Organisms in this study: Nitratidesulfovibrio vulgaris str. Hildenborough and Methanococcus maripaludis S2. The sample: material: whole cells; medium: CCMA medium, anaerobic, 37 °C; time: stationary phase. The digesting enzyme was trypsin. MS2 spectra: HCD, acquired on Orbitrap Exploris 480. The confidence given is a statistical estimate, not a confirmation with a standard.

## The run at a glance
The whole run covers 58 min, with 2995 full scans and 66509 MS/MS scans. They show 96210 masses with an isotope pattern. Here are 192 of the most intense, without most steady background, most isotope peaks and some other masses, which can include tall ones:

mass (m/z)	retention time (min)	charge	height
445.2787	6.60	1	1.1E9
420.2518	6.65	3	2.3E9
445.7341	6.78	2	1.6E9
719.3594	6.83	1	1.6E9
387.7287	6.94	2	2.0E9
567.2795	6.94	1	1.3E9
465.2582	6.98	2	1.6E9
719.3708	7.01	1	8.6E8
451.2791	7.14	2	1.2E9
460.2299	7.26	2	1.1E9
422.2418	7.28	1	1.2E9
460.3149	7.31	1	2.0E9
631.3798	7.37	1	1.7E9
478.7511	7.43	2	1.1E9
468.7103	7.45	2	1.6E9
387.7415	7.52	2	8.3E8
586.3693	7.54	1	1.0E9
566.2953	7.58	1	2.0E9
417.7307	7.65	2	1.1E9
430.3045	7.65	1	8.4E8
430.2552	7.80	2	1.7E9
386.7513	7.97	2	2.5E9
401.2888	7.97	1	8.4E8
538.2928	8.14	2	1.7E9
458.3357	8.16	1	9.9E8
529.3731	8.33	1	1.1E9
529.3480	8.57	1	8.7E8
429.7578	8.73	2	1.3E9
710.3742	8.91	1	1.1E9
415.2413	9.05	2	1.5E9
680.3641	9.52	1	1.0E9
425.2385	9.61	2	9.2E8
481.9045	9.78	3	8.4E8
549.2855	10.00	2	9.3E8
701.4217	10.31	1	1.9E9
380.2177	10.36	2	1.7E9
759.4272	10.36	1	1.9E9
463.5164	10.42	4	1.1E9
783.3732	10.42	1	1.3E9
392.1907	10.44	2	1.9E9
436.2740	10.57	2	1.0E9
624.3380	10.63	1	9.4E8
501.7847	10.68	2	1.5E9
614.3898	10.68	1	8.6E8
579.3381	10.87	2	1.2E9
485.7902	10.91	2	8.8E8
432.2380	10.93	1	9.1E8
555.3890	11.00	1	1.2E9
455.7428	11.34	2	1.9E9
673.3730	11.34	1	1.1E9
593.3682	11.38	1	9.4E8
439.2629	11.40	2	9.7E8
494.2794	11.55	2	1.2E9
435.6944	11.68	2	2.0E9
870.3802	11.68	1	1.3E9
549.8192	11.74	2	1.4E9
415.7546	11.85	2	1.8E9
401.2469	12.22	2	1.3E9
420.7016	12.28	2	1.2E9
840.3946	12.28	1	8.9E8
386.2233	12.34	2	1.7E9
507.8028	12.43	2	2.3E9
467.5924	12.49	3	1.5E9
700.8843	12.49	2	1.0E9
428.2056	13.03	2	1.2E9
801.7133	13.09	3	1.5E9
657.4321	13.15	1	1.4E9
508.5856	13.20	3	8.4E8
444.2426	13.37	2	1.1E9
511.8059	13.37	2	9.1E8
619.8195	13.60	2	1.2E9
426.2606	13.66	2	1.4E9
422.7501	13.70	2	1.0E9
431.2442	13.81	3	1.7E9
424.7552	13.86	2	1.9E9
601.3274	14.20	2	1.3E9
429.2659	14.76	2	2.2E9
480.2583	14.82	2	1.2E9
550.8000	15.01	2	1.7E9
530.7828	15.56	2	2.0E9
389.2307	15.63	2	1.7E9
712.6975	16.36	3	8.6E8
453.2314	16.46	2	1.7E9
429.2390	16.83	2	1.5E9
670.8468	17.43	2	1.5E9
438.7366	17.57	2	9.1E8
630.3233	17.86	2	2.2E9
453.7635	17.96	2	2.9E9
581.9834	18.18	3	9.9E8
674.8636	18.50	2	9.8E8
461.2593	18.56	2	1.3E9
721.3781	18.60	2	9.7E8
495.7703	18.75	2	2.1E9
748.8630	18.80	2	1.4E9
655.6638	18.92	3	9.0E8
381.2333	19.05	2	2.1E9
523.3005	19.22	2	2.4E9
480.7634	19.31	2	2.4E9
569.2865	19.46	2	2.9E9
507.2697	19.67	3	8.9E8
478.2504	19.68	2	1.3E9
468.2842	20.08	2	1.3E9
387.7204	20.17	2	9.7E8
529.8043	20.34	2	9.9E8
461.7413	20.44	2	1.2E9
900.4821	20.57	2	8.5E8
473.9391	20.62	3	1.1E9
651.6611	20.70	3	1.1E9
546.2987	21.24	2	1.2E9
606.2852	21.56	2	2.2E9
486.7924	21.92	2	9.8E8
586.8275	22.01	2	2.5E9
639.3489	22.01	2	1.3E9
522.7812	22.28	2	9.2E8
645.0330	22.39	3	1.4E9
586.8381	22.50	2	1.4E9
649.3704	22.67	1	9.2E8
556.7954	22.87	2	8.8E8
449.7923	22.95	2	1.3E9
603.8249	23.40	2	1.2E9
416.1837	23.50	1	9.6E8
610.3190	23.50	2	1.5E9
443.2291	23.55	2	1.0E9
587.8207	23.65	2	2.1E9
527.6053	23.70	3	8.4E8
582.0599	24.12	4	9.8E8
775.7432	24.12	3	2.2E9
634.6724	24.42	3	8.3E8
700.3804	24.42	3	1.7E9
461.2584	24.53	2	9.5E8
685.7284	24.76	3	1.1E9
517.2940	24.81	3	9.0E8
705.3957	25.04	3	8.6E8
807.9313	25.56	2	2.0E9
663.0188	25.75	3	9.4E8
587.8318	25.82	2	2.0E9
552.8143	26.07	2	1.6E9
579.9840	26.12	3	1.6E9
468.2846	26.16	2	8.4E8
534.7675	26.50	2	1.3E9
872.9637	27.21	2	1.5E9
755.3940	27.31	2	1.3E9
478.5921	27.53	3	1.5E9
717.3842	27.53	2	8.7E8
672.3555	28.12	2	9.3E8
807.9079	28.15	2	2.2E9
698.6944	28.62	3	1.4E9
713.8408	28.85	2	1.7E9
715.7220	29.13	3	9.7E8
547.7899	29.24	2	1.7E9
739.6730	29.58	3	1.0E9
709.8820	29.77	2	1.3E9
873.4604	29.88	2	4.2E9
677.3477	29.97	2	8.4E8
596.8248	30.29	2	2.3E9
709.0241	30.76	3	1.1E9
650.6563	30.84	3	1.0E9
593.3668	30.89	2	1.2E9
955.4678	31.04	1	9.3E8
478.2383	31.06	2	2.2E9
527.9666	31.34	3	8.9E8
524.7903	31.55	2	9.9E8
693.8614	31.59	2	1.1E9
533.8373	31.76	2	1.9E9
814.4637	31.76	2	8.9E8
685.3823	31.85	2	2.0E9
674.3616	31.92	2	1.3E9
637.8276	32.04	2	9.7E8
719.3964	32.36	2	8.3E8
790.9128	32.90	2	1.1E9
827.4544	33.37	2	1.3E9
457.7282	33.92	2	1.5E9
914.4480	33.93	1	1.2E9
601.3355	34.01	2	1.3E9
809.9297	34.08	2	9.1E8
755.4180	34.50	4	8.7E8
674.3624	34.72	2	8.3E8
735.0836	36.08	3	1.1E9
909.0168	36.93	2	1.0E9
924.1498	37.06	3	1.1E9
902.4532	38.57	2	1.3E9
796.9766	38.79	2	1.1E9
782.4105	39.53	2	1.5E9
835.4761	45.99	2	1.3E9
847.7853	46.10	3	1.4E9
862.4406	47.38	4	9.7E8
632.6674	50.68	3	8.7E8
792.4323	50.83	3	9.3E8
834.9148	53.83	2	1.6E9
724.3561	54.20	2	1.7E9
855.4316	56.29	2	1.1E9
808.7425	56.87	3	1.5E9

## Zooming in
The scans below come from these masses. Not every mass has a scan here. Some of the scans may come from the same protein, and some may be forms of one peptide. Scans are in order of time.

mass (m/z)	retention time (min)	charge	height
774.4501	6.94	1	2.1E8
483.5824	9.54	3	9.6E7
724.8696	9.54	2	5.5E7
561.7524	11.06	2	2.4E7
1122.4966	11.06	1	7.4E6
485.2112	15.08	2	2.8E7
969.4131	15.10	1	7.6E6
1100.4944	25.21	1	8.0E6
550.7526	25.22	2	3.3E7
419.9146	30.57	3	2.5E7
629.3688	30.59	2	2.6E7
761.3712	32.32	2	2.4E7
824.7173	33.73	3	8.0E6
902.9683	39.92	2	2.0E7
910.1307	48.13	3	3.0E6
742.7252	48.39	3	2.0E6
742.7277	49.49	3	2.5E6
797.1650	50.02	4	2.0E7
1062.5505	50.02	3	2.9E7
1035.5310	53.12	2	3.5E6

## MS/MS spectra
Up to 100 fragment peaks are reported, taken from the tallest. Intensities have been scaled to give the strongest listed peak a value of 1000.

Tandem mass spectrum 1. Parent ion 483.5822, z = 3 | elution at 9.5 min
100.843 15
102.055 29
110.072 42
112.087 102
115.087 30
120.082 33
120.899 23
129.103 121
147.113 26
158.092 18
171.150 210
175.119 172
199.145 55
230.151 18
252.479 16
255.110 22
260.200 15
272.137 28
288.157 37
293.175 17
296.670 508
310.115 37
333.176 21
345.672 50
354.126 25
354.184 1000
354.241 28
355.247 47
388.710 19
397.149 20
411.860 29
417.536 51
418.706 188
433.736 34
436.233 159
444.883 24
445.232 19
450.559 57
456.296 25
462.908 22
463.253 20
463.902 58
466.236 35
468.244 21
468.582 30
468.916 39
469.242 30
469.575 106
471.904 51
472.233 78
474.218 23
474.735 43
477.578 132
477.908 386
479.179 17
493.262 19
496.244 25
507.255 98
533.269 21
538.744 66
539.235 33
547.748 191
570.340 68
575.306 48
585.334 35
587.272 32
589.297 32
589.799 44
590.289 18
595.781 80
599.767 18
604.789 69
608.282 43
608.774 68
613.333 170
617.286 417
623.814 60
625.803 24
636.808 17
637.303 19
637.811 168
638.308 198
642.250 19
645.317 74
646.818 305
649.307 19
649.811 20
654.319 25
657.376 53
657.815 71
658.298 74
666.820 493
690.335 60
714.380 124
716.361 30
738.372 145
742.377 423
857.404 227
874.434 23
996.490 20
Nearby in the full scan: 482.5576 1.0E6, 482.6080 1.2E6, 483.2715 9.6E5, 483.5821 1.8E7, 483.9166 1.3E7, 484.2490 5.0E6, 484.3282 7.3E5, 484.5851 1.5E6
Best candidate: VVREEEDRFNR
Chance of being right: 99%
Source protein: Alanine--tRNA ligase (alaS, P61700, Nitratidesulfovibrio vulgaris)
Interpreted peaks: 102.055 (imm. E), 112.087 (imm. R-NH3), 120.082 (imm. F), 158.092 (y1-NH3), 171.150 (a2), 175.119 (y1), 199.145 (b2), 272.137 (y2-NH3), 288.157 (y4-NH3 2+), 296.670 (y4 2+), 345.672 (y5-NH3 2+), 354.184 (y5 2+), 355.247 (b3), 417.536 (y9 3+), 418.706 (y6 2+), 436.233 (y3), 450.559 (y10 3+), 474.218 (y7-H2O 2+), 477.578 (precursor-H2O 3+), 477.908 (precursor-NH3 3+), 507.255 (b8 2+), 538.744 (y8-H2O 2+), 539.235 (y8-NH3 2+), 547.748 (y8 2+), 575.306 (y4-NH3), 585.334 (a5), 613.333 (b5), 617.286 (y9-NH3 2+), 625.803 (y9 2+), 637.811 (b10 2+), 638.308 (b10 2+ iso1), 666.820 (y10-NH3 2+), 690.335 (y5-NH3), 714.380 (a6), 742.377 (b6), 857.404 (b7)

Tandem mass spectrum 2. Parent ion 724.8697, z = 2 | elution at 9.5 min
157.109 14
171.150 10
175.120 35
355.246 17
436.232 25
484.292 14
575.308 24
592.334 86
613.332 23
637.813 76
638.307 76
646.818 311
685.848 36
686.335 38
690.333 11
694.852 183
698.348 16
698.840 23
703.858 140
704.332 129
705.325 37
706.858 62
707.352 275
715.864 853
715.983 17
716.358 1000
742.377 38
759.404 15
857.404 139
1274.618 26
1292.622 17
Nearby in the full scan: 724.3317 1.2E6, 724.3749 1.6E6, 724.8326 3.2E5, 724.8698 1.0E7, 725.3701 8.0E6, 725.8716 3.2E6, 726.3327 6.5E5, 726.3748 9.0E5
The same neutral mass as scan 1, at another charge and at about the same time. Recurring here: that scan's b3, b5, b6, b7, b10 2+, y1 and y3.
Best candidate: VVREEEDRFNR
Chance of being right: 99%
Source protein: Alanine--tRNA ligase (alaS, P61700, Nitratidesulfovibrio vulgaris)
Interpreted peaks: 157.109 (y1-H2O), 171.150 (a2), 175.120 (y1), 355.246 (b3), 436.232 (y3), 484.292 (b4), 575.308 (y4-NH3), 592.334 (y4), 613.332 (b5), 637.813 (b10 2+), 690.333 (y5-NH3), 715.864 (precursor-H2O 2+), 716.358 (precursor-NH3 2+), 742.377 (b6), 857.404 (b7), 1274.618 (b10)

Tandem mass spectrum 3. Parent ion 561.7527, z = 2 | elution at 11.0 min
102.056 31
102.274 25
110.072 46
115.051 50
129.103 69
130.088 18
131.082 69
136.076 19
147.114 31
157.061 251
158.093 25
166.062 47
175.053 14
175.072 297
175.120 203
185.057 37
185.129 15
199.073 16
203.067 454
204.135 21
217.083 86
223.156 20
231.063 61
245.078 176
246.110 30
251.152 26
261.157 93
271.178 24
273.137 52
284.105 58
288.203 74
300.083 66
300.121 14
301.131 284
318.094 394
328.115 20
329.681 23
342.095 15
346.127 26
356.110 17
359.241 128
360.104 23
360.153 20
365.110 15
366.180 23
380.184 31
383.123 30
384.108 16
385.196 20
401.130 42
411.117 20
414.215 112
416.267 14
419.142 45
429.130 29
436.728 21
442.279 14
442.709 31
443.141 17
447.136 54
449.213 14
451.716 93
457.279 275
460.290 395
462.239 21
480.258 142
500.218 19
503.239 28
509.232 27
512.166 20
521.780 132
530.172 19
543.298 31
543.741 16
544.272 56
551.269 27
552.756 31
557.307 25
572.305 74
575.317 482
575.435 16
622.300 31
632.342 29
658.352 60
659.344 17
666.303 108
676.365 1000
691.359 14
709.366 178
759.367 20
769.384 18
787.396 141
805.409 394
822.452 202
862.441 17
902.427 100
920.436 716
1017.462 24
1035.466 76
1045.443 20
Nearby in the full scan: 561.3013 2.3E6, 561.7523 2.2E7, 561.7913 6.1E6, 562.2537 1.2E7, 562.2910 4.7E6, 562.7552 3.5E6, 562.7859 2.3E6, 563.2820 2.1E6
Best candidate: SDDETDTALR
Chance of being right: 99%
Source protein: Alanine--tRNA ligase (alaS, P61700, Nitratidesulfovibrio vulgaris)
Interpreted peaks: 102.056 (imm. E), 158.093 (y1-NH3), 175.072 (a2), 175.120 (y1), 185.057 (b2-H2O), 185.129 (internal AL), 199.073 (internal TD-H2O), 203.067 (b2), 217.083 (internal TD), 231.063 (internal DD), 245.078 (internal DE), 271.178 (y2-NH3), 288.203 (y2), 300.083 (b3-H2O), 318.094 (b3), 328.115 (internal DET-H2O), 329.681 (y6-H2O 2+), 342.095 (internal DDE-H2O), 346.127 (internal DET), 359.241 (y3), 360.104 (internal DDE), 419.142 (a4), 429.130 (b4-H2O), 442.279 (y4-H2O), 447.136 (b4), 451.716 (y8-H2O 2+), 460.290 (y4), 509.232 (y9-H2O 2+), 530.172 (b5-H2O), 557.307 (y5-H2O), 575.317 (y5), 658.352 (y6-H2O), 659.344 (y6-NH3), 676.365 (y6), 787.396 (y7-H2O), 805.409 (y7), 902.427 (y8-H2O), 920.436 (y8), 1017.462 (y9-H2O), 1035.466 (y9)

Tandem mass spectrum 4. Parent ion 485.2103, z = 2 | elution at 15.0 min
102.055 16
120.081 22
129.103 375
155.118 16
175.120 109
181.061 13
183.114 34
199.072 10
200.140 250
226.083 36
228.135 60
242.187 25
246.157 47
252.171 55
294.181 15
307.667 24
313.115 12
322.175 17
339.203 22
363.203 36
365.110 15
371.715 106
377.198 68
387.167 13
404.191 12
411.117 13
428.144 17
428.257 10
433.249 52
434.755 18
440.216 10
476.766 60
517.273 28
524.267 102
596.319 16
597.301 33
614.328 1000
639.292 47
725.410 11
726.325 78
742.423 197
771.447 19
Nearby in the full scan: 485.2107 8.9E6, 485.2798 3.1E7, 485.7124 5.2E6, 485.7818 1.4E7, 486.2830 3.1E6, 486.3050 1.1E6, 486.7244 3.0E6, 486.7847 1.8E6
Best candidate: ENSDFMAR
Chance of being right: 99%
Source protein: Alanine--tRNA ligase (alaS, P61700, Nitratidesulfovibrio vulgaris)
Interpreted peaks: 102.055 (a1), 120.081 (imm. F), 175.120 (y1), 226.083 (b2-H2O), 246.157 (y2), 313.115 (b3-H2O), 377.198 (y3), 428.144 (b4-H2O), 524.267 (y4), 639.292 (y5), 726.325 (y6)

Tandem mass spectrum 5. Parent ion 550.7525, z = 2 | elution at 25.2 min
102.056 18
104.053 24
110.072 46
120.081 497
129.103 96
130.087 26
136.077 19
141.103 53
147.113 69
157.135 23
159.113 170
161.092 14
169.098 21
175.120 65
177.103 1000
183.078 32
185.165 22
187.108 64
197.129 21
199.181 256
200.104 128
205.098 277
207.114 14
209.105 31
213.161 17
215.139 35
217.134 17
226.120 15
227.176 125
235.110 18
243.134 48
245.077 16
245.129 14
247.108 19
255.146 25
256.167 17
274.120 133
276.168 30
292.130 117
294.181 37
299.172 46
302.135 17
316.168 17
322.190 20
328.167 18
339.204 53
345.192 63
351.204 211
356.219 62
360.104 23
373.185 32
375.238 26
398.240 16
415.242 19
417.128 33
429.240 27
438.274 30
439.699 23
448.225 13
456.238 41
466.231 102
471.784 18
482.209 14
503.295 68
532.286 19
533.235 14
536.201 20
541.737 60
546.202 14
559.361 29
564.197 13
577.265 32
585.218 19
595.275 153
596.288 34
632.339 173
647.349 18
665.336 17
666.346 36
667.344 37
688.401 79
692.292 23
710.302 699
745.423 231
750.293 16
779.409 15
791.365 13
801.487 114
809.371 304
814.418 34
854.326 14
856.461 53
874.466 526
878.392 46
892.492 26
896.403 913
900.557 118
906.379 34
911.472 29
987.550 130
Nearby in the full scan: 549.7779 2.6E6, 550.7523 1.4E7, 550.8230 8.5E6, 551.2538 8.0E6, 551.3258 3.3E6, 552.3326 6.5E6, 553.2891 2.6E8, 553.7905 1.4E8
Best candidate: GFSVDEDGFK
Chance of being right: 99%
Source protein: Alanine--tRNA ligase (alaS, P61700, Nitratidesulfovibrio vulgaris)
Interpreted peaks: 102.056 (imm. E), 120.081 (imm. F), 129.103 (y1-H2O), 130.087 (y1-NH3), 147.113 (y1), 159.113 (internal SV-CO), 169.098 (internal SV-H2O), 177.103 (a2), 187.108 (internal SV), 205.098 (b2), 207.114 (internal FS-CO), 235.110 (internal FS), 245.077 (internal DE), 274.120 (b3-H2O), 292.130 (b3), 294.181 (y2), 302.135 (internal SVD), 351.204 (y3), 360.104 (internal DED), 373.185 (b4-H2O), 417.128 (internal DEDG), 439.699 (y8-H2O 2+), 448.225 (y4-H2O), 466.231 (y4), 577.265 (y5-H2O), 595.275 (y5), 692.292 (y6-H2O), 710.302 (y6), 750.293 (b7), 791.365 (y7-H2O), 809.371 (y7), 878.392 (y8-H2O), 896.403 (y8)
Likely also present: ILEIEQVTR, 2+, precursor 550.82. Ions: 175.120 (y1), 227.176 (b2), 276.168 (y2), 356.219 (b3), 375.238 (y3), 503.295 (y4), 632.339 (y5), 745.423 (y6), 874.466 (y7), 987.550 (y8)

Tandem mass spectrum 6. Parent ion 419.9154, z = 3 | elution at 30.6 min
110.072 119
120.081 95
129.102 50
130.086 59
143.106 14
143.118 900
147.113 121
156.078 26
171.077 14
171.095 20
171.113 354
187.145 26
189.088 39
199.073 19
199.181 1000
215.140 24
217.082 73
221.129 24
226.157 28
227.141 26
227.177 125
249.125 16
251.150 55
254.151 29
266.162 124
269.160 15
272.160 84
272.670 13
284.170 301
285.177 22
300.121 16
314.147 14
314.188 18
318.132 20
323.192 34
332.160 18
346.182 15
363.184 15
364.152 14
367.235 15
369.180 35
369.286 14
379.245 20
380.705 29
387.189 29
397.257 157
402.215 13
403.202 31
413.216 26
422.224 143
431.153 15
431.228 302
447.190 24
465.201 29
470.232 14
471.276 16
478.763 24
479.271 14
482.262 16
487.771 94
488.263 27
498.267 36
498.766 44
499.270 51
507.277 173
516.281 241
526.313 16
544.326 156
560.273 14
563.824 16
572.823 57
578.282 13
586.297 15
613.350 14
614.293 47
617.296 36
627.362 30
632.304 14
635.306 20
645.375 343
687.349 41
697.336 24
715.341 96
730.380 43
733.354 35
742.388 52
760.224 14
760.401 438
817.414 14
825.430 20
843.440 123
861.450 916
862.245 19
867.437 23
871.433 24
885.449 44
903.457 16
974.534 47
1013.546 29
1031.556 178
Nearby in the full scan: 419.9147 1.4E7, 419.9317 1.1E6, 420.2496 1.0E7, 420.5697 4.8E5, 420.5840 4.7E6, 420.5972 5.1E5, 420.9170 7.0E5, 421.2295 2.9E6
Best candidate: LIGLTDTFLHK
Chance of being right: 99%
Source protein: Alanine--tRNA ligase (alaS, P61700, Nitratidesulfovibrio vulgaris)
Interpreted peaks: 110.072 (imm. H), 120.081 (imm. F), 129.102 (y1-H2O), 130.086 (y1-NH3), 143.118 (internal IG-CO), 147.113 (y1), 171.113 (internal IG), 187.145 (internal LT-CO), 189.088 (internal TD-CO), 199.073 (internal TD-H2O), 199.181 (a2), 215.140 (internal LT), 217.082 (internal TD), 221.129 (internal TF-CO), 227.177 (b2), 249.125 (internal TF), 251.150 (internal LH), 254.151 (internal GLT-H2O), 266.162 (y2-H2O), 272.160 (internal GLT), 272.670 (y4 2+), 284.170 (y2), 300.121 (internal TDT-H2O), 314.188 (y5-H2O 2+), 318.132 (internal TDT), 323.192 (y5 2+), 364.152 (internal DTF), 379.245 (y3-H2O), 380.705 (y6 2+), 387.189 (internal GLTD), 397.257 (y3), 422.224 (y7-H2O 2+), 431.228 (y7 2+), 465.201 (internal TDTF), 478.763 (y8-H2O 2+), 487.771 (y8 2+), 499.270 (internal TFLH), 507.277 (y9-H2O 2+), 516.281 (y9 2+), 526.313 (y4-H2O), 544.326 (y4), 563.824 (y10-H2O 2+), 572.823 (y10 2+), 627.362 (y5-H2O), 645.375 (y5), 742.388 (y6-H2O), 760.401 (y6), 843.440 (y7-H2O), 861.450 (y7), 974.534 (y8), 1013.546 (y9-H2O), 1031.556 (y9)

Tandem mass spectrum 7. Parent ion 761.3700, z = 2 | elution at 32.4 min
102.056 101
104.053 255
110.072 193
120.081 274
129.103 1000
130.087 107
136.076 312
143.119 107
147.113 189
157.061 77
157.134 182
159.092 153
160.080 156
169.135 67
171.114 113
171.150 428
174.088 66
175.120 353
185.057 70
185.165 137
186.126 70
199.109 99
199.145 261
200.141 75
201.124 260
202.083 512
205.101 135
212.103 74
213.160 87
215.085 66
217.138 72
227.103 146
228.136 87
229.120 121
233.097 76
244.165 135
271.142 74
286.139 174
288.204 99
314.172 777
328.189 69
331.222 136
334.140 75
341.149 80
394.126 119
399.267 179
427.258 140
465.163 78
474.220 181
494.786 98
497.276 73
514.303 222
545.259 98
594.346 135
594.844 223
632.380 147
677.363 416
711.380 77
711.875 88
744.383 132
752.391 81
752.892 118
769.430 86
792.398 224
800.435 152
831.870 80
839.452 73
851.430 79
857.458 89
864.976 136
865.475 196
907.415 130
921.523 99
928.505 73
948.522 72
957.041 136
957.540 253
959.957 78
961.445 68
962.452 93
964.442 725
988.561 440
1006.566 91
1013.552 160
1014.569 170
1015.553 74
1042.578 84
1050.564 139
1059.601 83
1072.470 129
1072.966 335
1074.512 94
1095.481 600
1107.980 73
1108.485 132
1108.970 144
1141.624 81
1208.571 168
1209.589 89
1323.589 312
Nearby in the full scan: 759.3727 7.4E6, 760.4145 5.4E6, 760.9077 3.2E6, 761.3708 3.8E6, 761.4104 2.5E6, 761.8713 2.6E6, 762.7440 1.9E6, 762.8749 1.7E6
Best candidate: VVDIMGDDYPELR
Chance of being right: 99%
Source protein: Alanine--tRNA ligase (alaS, P61700, Nitratidesulfovibrio vulgaris)
Interpreted peaks: 102.056 (imm. E), 104.053 (imm. M), 136.076 (imm. Y), 171.150 (a2), 175.120 (y1), 199.145 (b2), 288.204 (y2), 314.172 (b3), 328.189 (internal VDI), 394.126 (internal DDY), 427.258 (b4), 497.276 (y4-NH3), 514.303 (y4), 677.363 (y5), 792.398 (y6), 907.415 (y7), 964.442 (y8), 1095.481 (y9), 1208.571 (y10), 1323.589 (y11)

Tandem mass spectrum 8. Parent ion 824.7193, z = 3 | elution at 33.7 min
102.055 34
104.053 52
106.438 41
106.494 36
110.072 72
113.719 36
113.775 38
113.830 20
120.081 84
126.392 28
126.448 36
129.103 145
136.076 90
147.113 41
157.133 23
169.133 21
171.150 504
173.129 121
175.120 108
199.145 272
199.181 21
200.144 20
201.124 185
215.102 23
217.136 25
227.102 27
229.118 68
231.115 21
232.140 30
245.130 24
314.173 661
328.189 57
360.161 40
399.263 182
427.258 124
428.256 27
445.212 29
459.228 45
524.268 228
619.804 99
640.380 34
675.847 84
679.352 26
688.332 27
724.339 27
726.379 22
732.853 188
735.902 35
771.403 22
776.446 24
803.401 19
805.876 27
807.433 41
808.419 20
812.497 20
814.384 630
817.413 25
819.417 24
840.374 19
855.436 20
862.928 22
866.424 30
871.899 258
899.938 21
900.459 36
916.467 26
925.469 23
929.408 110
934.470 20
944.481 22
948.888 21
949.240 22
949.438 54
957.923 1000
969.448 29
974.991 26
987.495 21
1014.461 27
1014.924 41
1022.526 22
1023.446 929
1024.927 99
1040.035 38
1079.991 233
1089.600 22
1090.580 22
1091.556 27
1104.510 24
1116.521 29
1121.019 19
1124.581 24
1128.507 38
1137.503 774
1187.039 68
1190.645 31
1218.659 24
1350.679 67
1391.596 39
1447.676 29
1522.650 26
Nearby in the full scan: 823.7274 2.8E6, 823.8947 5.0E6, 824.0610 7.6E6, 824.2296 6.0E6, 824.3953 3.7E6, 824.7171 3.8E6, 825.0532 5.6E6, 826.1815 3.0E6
Against scan 7, the neutral mass is about 950.41 Da heavier. The peaks in common include scan 7's b2, b3, b4 and y1.
Best candidate: VVDIMGDDYPELRENSDFMAR
Chance of being right: 99%
Source protein: Alanine--tRNA ligase (alaS, P61700, Nitratidesulfovibrio vulgaris)
Interpreted peaks: 102.055 (imm. E), 104.053 (imm. M), 120.081 (imm. F), 136.076 (imm. Y), 171.150 (a2), 175.120 (y1), 199.145 (b2), 201.124 (internal DI-CO), 215.102 (internal VD), 227.102 (internal PE), 229.118 (internal DI), 314.173 (b3), 328.189 (internal VDI), 360.161 (internal DIM), 399.263 (a4), 427.258 (b4), 459.228 (internal VDIM), 524.268 (y4), 619.804 (y10 2+), 724.339 (y12-NH3 2+), 732.853 (y12 2+), 805.876 (y13-NH3 2+), 814.384 (y13 2+), 840.374 (y7), 871.899 (y14 2+), 929.408 (y15 2+), 957.923 (y16 2+), 1014.924 (y17-NH3 2+), 1023.446 (y17 2+), 1079.991 (y18 2+), 1137.503 (y19 2+), 1187.039 (y20 2+), 1447.676 (y12-NH3)

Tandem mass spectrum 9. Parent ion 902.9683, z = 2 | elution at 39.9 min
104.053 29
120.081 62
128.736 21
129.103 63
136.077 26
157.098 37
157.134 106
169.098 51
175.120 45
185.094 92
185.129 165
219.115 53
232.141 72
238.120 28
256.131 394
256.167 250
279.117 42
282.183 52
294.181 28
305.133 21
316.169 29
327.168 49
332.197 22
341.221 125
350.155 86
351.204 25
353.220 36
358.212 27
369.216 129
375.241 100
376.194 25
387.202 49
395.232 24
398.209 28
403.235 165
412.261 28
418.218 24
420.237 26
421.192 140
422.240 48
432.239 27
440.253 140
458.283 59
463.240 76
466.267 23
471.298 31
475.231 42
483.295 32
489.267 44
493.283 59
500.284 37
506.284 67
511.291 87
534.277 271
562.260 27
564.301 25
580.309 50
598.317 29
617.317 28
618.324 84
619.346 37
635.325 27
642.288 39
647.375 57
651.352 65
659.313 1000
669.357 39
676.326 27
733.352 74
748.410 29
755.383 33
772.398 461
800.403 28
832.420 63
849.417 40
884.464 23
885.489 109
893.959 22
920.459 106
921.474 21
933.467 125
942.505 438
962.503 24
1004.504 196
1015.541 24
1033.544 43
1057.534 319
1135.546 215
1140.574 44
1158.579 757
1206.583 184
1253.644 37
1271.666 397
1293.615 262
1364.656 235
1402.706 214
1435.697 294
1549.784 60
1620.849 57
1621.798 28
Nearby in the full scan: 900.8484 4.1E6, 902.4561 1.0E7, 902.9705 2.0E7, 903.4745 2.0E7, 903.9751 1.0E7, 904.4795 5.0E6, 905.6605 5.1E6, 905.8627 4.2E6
Best candidate: AIAFMITDGILPSNEGR
Chance of being right: 99%
Source protein: Alanine--tRNA ligase (alaS, P61700, Nitratidesulfovibrio vulgaris)
Interpreted peaks: 104.053 (imm. M), 120.081 (imm. F), 157.134 (a2), 175.120 (y1), 185.129 (b2), 219.115 (internal AF), 232.141 (y2), 256.167 (b3), 279.117 (internal FM), 332.197 (internal IAF), 350.155 (internal AFM), 375.241 (a4), 403.235 (b4), 463.240 (y9-NH3 2+), 475.231 (y4), 506.284 (a5), 534.277 (b5), 562.260 (y5), 642.288 (y6-NH3), 659.313 (y6), 748.410 (b7), 772.398 (y7), 885.489 (y8), 893.959 (precursor-H2O 2+), 920.459 (b9), 942.505 (y9), 1015.541 (b10-H2O), 1033.544 (b10), 1057.534 (y10), 1140.574 (y11-H2O), 1158.579 (y11), 1253.644 (y12-H2O), 1271.666 (y12), 1402.706 (y13), 1549.784 (y14)
Likely also present: SPAIAASAMATVDELSGGR, 2+, precursor 902.45. Ions: 185.094 (b2), 256.131 (b3), 369.216 (b4), 376.194 (y4), 440.253 (b5), 511.291 (b6), 618.324 (y6), 669.357 (b8), 733.352 (y7), 800.403 (b9), 832.420 (y8), 933.467 (y9), 1004.504 (y10), 1135.546 (y11), 1206.583 (y12), 1293.615 (y13), 1364.656 (y14), 1435.697 (y15)

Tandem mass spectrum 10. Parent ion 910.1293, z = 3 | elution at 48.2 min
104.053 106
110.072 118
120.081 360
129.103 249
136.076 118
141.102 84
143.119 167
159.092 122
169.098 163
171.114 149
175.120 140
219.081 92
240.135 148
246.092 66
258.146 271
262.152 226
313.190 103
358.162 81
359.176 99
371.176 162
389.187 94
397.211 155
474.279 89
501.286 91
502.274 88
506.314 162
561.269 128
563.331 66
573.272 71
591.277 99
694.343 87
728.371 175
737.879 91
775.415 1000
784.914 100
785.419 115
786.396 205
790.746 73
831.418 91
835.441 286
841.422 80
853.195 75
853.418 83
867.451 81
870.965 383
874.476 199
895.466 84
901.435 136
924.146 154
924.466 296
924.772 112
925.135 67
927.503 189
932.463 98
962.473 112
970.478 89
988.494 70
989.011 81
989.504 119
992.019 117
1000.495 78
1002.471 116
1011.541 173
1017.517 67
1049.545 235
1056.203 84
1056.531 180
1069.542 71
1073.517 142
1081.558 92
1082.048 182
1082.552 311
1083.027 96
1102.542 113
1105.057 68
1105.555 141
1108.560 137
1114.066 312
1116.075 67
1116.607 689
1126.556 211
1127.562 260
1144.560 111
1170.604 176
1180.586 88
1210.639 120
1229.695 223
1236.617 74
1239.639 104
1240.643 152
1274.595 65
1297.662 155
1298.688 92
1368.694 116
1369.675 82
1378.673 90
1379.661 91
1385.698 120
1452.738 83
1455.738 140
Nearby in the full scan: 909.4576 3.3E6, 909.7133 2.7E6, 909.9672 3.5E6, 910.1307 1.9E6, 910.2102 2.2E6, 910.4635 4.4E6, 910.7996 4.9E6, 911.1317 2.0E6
Best candidate: GLSMLEDELATLSASGAAHVPGDIAFR
Chance of being right: 99%
Source protein: Alanine--tRNA ligase (alaS, P61700, Nitratidesulfovibrio vulgaris)
Interpreted peaks: 104.053 (imm. M), 110.072 (imm. H), 120.081 (imm. F), 143.119 (a2), 171.114 (b2), 175.120 (y1), 219.081 (internal SM), 240.135 (b3-H2O), 258.146 (b3), 358.162 (internal LED), 371.176 (b4-H2O), 389.187 (b4), 474.279 (a5), 502.274 (b5), 506.314 (y4), 728.371 (y15 2+), 775.415 (y7), 784.914 (y16 2+), 785.419 (y16 2+ iso1), 835.441 (y17 2+), 870.965 (y18 2+), 874.476 (y8), 927.503 (y19 2+), 992.019 (y20 2+), 1011.541 (y9), 1049.545 (y21 2+), 1105.057 (y22-H2O 2+), 1105.555 (y22-NH3 2+), 1114.066 (y22 2+), 1170.604 (y23 2+), 1210.639 (y12), 1297.662 (y13), 1368.694 (y14), 1455.738 (y15)
Likely also present: AGVSPKDFVDGVSGQFRDLWPHLGVEYDQFIR, 4+, precursor 909.46. Ions: 563.331 (y4), 841.422 (y6), 1069.542 (y8), 1126.556 (y9), 1239.639 (y10)

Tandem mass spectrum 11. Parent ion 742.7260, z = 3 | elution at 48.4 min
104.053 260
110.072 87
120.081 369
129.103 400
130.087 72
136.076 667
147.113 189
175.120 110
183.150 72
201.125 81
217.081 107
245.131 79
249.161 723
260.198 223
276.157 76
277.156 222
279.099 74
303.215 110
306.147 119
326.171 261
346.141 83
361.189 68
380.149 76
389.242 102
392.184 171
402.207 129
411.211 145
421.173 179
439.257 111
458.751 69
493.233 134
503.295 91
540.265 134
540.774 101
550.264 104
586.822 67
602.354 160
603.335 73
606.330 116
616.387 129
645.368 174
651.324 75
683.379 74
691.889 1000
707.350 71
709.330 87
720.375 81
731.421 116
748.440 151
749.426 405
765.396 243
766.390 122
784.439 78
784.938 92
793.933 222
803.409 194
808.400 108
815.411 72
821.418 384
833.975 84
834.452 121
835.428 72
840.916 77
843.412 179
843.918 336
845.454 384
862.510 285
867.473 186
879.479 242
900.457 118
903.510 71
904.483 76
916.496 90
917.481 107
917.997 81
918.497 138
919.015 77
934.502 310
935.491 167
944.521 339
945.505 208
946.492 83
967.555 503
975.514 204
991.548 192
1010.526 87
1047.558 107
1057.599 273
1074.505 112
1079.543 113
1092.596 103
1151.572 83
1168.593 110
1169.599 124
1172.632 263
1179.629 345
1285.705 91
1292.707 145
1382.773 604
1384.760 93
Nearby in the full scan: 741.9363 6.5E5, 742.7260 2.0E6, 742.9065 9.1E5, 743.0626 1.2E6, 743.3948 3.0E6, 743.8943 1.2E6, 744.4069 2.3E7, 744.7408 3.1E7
Best candidate: LYDTFGFPLDIVNDIAEKR
Chance of being right: 99%
Source protein: Alanine--tRNA ligase (alaS, P61700, Nitratidesulfovibrio vulgaris)
Interpreted peaks: 120.081 (imm. F), 136.076 (imm. Y), 175.120 (y1), 249.161 (a2), 277.156 (b2), 303.215 (y2), 306.147 (internal TFG), 326.171 (internal PLD), 380.149 (internal YDT), 392.184 (b3), 421.173 (internal DTFG), 439.257 (internal PLDI), 493.233 (b4), 503.295 (y4), 586.822 (y10 2+), 616.387 (y5), 683.379 (y12-NH3 2+), 691.889 (y12 2+), 784.938 (y14-H2O 2+), 793.933 (y14 2+), 845.454 (y7), 867.473 (y15 2+), 917.997 (y16 2+), 918.497 (y16 2+ iso1), 944.521 (y8), 975.514 (y17 2+), 1057.599 (y9), 1172.632 (y10), 1285.705 (y11), 1382.773 (y12)
Likely also present: SGKGYLNTLISTELFNVLEK, 3+, precursor 742.74. Ions: 147.113 (y1), 276.157 (y2), 389.242 (y3), 602.354 (y5), 606.330 (b6), 720.375 (b7), 749.426 (y6), 821.418 (b8), 862.510 (y7), 934.502 (b9), 991.548 (y8), 1092.596 (y9), 1179.629 (y10)

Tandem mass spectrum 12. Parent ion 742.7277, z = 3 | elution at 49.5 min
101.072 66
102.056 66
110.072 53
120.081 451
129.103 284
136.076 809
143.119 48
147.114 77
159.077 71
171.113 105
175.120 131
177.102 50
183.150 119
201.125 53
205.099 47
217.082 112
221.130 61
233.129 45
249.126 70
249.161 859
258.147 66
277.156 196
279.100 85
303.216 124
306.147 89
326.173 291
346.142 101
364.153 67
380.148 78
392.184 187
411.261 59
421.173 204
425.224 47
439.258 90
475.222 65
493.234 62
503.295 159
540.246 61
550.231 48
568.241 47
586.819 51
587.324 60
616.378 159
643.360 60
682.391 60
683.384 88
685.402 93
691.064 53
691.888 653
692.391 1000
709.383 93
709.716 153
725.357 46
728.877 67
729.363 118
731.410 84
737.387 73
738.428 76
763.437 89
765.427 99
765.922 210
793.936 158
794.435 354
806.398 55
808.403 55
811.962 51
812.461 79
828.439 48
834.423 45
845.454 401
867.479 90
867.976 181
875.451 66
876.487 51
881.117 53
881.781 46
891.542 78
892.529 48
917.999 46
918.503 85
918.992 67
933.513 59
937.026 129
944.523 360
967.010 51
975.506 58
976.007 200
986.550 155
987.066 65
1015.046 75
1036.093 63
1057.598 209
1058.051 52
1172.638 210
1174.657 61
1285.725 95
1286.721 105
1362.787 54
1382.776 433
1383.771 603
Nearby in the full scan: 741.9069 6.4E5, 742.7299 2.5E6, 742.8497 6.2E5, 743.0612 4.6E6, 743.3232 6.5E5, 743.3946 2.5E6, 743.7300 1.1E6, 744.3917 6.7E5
The same precursor as scan 11. The peaks in common include scan 11's y10 2+, y11, y12, y12 2+, y14 2+, y15 2+, y16 2+ and y17 2+.
Best candidate: LYDTFGFPLDIVNDIAEKR
Chance of being right: 99%
Source protein: Alanine--tRNA ligase (alaS, P61700, Nitratidesulfovibrio vulgaris)
Interpreted peaks: 102.056 (imm. E), 120.081 (imm. F), 136.076 (imm. Y), 175.120 (y1), 177.102 (internal FG-CO), 205.099 (internal FG), 217.082 (internal DT), 221.130 (internal TF-CO), 249.126 (internal TF), 249.161 (a2), 258.147 (internal EK), 277.156 (b2), 279.100 (internal YD), 303.216 (y2), 306.147 (internal TFG), 326.173 (internal PLD), 346.142 (internal DTF-H2O), 364.153 (internal DTF), 380.148 (internal YDT), 392.184 (b3), 421.173 (internal DTFG), 439.258 (internal PLDI), 475.222 (b4-H2O), 493.234 (b4), 503.295 (y4), 586.819 (y10 2+), 587.324 (y10 2+ iso1), 616.378 (y5), 643.360 (y11 2+), 683.384 (y12-NH3 2+), 691.888 (y12 2+), 692.391 (y12 2+ iso1), 731.410 (y6), 765.427 (y13 2+), 793.936 (y14 2+), 828.439 (y7-NH3), 845.454 (y7), 867.479 (y15 2+), 867.976 (y15 2+ iso1), 917.999 (y16 2+), 918.503 (y16 2+ iso1), 944.523 (y8), 967.010 (y17-NH3 2+), 975.506 (y17 2+), 1057.598 (y9), 1172.638 (y10), 1285.725 (y11), 1286.721 (y11 iso1), 1382.776 (y12), 1383.771 (y12 iso1)

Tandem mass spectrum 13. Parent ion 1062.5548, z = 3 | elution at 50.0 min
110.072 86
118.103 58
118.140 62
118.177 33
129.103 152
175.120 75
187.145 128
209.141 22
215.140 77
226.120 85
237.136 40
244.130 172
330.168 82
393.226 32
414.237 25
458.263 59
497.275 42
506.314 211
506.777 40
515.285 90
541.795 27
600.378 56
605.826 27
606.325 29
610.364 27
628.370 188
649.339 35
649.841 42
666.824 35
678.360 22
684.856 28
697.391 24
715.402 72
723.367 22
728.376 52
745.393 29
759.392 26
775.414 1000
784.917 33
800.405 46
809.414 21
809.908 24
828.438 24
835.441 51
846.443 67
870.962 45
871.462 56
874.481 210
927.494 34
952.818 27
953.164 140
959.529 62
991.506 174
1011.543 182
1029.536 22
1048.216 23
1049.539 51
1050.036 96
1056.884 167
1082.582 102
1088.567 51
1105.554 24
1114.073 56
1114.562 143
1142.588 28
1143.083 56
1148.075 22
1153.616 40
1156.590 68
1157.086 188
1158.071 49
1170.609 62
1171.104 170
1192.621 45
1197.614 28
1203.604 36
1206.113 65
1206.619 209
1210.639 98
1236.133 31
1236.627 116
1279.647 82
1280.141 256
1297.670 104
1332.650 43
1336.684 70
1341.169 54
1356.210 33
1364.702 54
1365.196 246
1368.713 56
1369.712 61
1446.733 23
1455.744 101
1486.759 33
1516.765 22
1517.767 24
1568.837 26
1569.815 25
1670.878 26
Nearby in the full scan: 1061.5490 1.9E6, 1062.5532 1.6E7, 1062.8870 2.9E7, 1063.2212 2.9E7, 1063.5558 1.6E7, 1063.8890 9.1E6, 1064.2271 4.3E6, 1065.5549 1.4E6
Relative to scan 10, this peptide measures about 457.28 Da heavier. Shared peaks include that scan's y15, y15 2+, y16 2+, y17 2+, y18 2+, y19 2+, y21 2+ and y23 2+. Moved by the same mass: that scan's b5 to 959.529 (b9 here).
Best candidate: TLDKGLSMLEDELATLSASGAAHVPGDIAFR
Chance of being right: 99%
Source protein: Alanine--tRNA ligase (alaS, P61700, Nitratidesulfovibrio vulgaris)
Interpreted peaks: 110.072 (imm. H), 175.120 (y1), 187.145 (a2), 209.141 (internal HV-CO), 215.140 (b2), 237.136 (internal HV), 244.130 (internal DK), 330.168 (b3), 393.226 (y3), 414.237 (internal LDKG), 458.263 (b4), 497.275 (b5-H2O), 506.314 (y4), 515.285 (b5), 541.795 (y10 2+), 600.378 (a6), 605.826 (y12 2+), 606.325 (y12 2+ iso1), 610.364 (b6-H2O), 628.370 (b6), 649.339 (y13 2+), 649.841 (y13 2+ iso1), 666.824 (b12 2+), 678.360 (y6), 684.856 (y14 2+), 697.391 (b7-H2O), 715.402 (b7), 723.367 (b13 2+), 728.376 (y15 2+), 775.414 (y7), 784.917 (y16 2+), 800.405 (b15-H2O 2+), 809.414 (b15 2+), 809.908 (b15 2+ iso1), 828.438 (b8-H2O), 835.441 (y17 2+), 846.443 (b8), 870.962 (y18 2+), 871.462 (y18 2+ iso1), 874.481 (y8), 927.494 (y19 2+), 959.529 (b9), 1011.543 (y9), 1049.539 (y21 2+), 1050.036 (y21 2+ iso1), 1056.884 (precursor-NH3 3+), 1082.582 (y10), 1088.567 (b10), 1105.554 (y22-NH3 2+), 1148.075 (b23-NH3 2+), 1153.616 (y11), 1156.590 (b23 2+), 1170.609 (y23 2+), 1171.104 (y23 2+ iso1), 1192.621 (y12-H2O), 1197.614 (b24-NH3 2+), 1203.604 (b11), 1206.113 (b24 2+), 1210.639 (y12), 1236.133 (y24 2+), 1279.647 (y25 2+), 1297.670 (y13), 1332.650 (b12), 1364.702 (y27 2+), 1368.713 (y14), 1369.712 (y14 iso1), 1455.744 (y15), 1516.765 (b14), 1517.767 (b14 iso1), 1568.837 (y16)

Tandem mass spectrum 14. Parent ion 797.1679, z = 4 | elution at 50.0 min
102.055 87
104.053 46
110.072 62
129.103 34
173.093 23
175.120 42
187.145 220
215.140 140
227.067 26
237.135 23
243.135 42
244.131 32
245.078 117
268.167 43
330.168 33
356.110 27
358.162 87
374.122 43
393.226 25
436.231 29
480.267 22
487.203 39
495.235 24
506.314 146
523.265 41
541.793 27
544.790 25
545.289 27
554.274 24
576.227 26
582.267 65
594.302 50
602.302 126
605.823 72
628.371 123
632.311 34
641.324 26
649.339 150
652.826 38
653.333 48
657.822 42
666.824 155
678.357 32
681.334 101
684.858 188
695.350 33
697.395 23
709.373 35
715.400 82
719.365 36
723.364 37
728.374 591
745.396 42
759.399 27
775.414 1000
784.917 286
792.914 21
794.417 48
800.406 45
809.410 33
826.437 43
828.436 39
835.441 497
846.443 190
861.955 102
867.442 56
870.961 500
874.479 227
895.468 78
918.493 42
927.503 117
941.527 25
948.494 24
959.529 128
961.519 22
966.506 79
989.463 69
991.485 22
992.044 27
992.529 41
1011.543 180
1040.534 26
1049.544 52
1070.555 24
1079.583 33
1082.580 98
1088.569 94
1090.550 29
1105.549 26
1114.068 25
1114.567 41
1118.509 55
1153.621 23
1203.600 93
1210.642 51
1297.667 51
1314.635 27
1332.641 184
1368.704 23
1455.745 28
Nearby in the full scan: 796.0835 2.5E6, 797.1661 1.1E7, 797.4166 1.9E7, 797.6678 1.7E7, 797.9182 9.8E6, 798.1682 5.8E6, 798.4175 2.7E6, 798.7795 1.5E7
Same neutral mass as scan 13, at another charge and at about the same time. Shared peaks include that scan's y14 2+, y15, y15 2+, y16 2+, y17 2+, y18 2+, y19 2+ and y21 2+.
Best candidate: TLDKGLSMLEDELATLSASGAAHVPGDIAFR
Chance of being right: 99%
Source protein: Alanine--tRNA ligase (alaS, P61700, Nitratidesulfovibrio vulgaris)
Interpreted peaks: 102.055 (imm. E), 104.053 (imm. M), 110.072 (imm. H), 173.093 (internal AT), 175.120 (y1), 187.145 (a2), 215.140 (b2), 227.067 (internal ED-H2O), 237.135 (internal HV), 243.135 (internal LE), 244.131 (internal DK), 245.078 (internal ED), 330.168 (b3), 356.110 (internal EDE-H2O), 358.162 (internal LED), 374.122 (internal EDE), 393.226 (y3), 480.267 (b9 2+), 487.203 (internal LEDE), 506.314 (y4), 541.793 (y10 2+), 544.790 (b10 2+), 545.289 (b10 2+ iso1), 602.302 (b11 2+), 605.823 (y12 2+), 628.371 (b6), 649.339 (y13 2+), 657.822 (b12-H2O 2+), 666.824 (b12 2+), 678.357 (y6), 684.858 (y14 2+), 697.395 (b7-H2O), 715.400 (b7), 719.365 (y15-H2O 2+), 723.364 (b13 2+), 728.374 (y15 2+), 775.414 (y7), 784.917 (y16 2+), 800.406 (b15-H2O 2+), 809.410 (b15 2+), 826.437 (y17-H2O 2+), 828.436 (b8-H2O), 835.441 (y17 2+), 846.443 (b8), 861.955 (y18-H2O 2+), 870.961 (y18 2+), 874.479 (y8), 918.493 (y19-H2O 2+), 927.503 (y19 2+), 959.529 (b9), 1011.543 (y9), 1040.534 (y21-H2O 2+), 1049.544 (y21 2+), 1070.555 (b10-H2O), 1082.580 (y10), 1088.569 (b10), 1105.549 (y22-NH3 2+), 1114.068 (y22 2+), 1114.567 (y22 2+ iso1), 1153.621 (y11), 1203.600 (b11), 1210.642 (y12), 1297.667 (y13), 1314.635 (b12-H2O), 1332.641 (b12), 1368.704 (y14), 1455.745 (y15)

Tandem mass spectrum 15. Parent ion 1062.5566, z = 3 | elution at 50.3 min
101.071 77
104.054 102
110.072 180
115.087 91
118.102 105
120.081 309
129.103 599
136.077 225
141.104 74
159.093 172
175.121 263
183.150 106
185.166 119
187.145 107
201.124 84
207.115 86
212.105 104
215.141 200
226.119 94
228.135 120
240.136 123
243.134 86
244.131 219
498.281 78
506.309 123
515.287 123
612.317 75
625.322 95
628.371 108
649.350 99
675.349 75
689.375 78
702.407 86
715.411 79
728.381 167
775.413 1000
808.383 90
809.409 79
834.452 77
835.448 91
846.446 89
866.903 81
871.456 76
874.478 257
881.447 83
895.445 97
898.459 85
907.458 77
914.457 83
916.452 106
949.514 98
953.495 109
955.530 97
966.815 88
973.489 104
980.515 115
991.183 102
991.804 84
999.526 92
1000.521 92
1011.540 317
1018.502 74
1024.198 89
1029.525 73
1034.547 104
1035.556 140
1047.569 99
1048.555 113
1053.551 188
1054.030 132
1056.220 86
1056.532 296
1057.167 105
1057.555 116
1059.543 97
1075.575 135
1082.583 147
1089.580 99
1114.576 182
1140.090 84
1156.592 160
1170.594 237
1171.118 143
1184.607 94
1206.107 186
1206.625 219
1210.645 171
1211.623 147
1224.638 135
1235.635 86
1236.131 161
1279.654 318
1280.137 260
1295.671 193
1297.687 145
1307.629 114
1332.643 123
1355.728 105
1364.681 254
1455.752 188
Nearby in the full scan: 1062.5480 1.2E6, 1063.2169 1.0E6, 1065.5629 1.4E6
Same precursor as scan 13 and at about the same time. The peaks in common include scan 13's y13 2+, y15, y15 2+, y17 2+, y23 2+, y24 2+, y25 2+ and y27 2+.
Best candidate: TLDKGLSMLEDELATLSASGAAHVPGDIAFR
Chance of being right: 90%
Source protein: Alanine--tRNA ligase (alaS, P61700, Nitratidesulfovibrio vulgaris)
Interpreted peaks: 104.054 (imm. M), 110.072 (imm. H), 120.081 (imm. F), 175.121 (y1), 187.145 (a2), 201.124 (internal LS), 215.141 (b2), 243.134 (internal LE), 244.131 (internal DK), 506.309 (y4), 515.287 (b5), 628.371 (b6), 649.350 (y13 2+), 715.411 (b7), 728.381 (y15 2+), 775.413 (y7), 809.409 (b15 2+), 835.448 (y17 2+), 846.446 (b8), 874.478 (y8), 1011.540 (y9), 1056.532 (precursor-H2O 3+), 1082.583 (y10), 1156.592 (b23 2+), 1170.594 (y23 2+), 1206.107 (b24 2+), 1210.645 (y12), 1236.131 (y24 2+), 1279.654 (y25 2+), 1297.687 (y13), 1332.643 (b12), 1364.681 (y27 2+), 1455.752 (y15)

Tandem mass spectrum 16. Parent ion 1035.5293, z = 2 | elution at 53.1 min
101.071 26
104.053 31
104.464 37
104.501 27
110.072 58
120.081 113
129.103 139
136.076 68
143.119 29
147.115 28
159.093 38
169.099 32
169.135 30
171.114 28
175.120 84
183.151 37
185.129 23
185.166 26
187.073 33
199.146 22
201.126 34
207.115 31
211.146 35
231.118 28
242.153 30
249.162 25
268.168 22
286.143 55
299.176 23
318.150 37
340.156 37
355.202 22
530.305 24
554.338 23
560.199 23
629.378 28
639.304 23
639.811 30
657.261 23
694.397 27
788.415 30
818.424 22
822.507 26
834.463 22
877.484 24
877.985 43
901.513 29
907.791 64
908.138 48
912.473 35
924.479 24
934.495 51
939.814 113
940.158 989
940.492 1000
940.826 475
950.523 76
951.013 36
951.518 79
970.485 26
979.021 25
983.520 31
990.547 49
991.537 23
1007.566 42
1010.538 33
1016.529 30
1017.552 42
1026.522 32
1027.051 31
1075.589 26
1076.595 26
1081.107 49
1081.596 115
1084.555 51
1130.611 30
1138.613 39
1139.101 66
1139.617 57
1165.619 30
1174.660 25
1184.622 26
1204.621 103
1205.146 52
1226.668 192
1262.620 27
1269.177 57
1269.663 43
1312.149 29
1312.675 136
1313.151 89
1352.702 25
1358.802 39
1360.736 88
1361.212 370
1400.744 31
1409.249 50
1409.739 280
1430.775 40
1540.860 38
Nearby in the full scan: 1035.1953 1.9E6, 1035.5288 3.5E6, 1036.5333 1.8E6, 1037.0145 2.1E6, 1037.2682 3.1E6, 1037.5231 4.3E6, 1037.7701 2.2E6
Best candidate: LYDTFGFPLDIVNDIAEK
Chance of being right: 45%
Source protein: Alanine--tRNA ligase (alaS, P61700, Nitratidesulfovibrio vulgaris), if the peptide is right
Interpreted peaks: 120.081 (imm. F), 129.103 (y1-H2O), 136.076 (imm. Y), 147.115 (y1), 249.162 (a2), 788.415 (y7), 901.513 (y8), 970.485 (y17-NH3 2+), 1016.529 (y9), 1026.522 (precursor-H2O 2+), 1226.668 (y11), 1430.775 (y13)

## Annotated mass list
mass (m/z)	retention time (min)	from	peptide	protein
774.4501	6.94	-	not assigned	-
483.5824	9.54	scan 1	VVREEEDRFNR	alaS
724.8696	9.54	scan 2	VVREEEDRFNR	alaS
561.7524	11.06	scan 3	SDDETDTALR	alaS
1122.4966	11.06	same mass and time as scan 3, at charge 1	SDDETDTALR	alaS
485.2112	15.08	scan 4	ENSDFMAR	alaS
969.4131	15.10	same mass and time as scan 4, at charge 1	ENSDFMAR	alaS
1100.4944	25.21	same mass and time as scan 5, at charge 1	GFSVDEDGFK	alaS
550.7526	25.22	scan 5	GFSVDEDGFK	alaS
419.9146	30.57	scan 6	LIGLTDTFLHK	alaS
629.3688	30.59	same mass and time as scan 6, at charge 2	LIGLTDTFLHK	alaS
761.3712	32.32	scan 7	VVDIMGDDYPELR	alaS
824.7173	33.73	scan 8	VVDIMGDDYPELRENSDFMAR	alaS
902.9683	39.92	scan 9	AIAFMITDGILPSNEGR	alaS
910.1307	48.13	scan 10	GLSMLEDELATLSASGAAHVPGDIAFR	alaS
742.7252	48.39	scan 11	LYDTFGFPLDIVNDIAEKR	alaS
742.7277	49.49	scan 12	LYDTFGFPLDIVNDIAEKR	alaS
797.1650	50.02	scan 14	TLDKGLSMLEDELATLSASGAAHVPGDIAFR	alaS
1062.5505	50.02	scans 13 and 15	TLDKGLSMLEDELATLSASGAAHVPGDIAFR	alaS
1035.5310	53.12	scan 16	LYDTFGFPLDIVNDIAEK (only a guess)	alaS, if the peptide is right

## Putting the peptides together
- Scans 1, 2, 3, 4, 5, 6, 7, 8, 9, 10, 11, 12, 13, 14 and 15: 11 peptides of Alanine--tRNA ligase (alaS, P61700, Nitratidesulfovibrio vulgaris). These scans cover residues 268-277, 285-301, 318-328 and 333-424 of its 879 residues. Scan 16 may belong here too.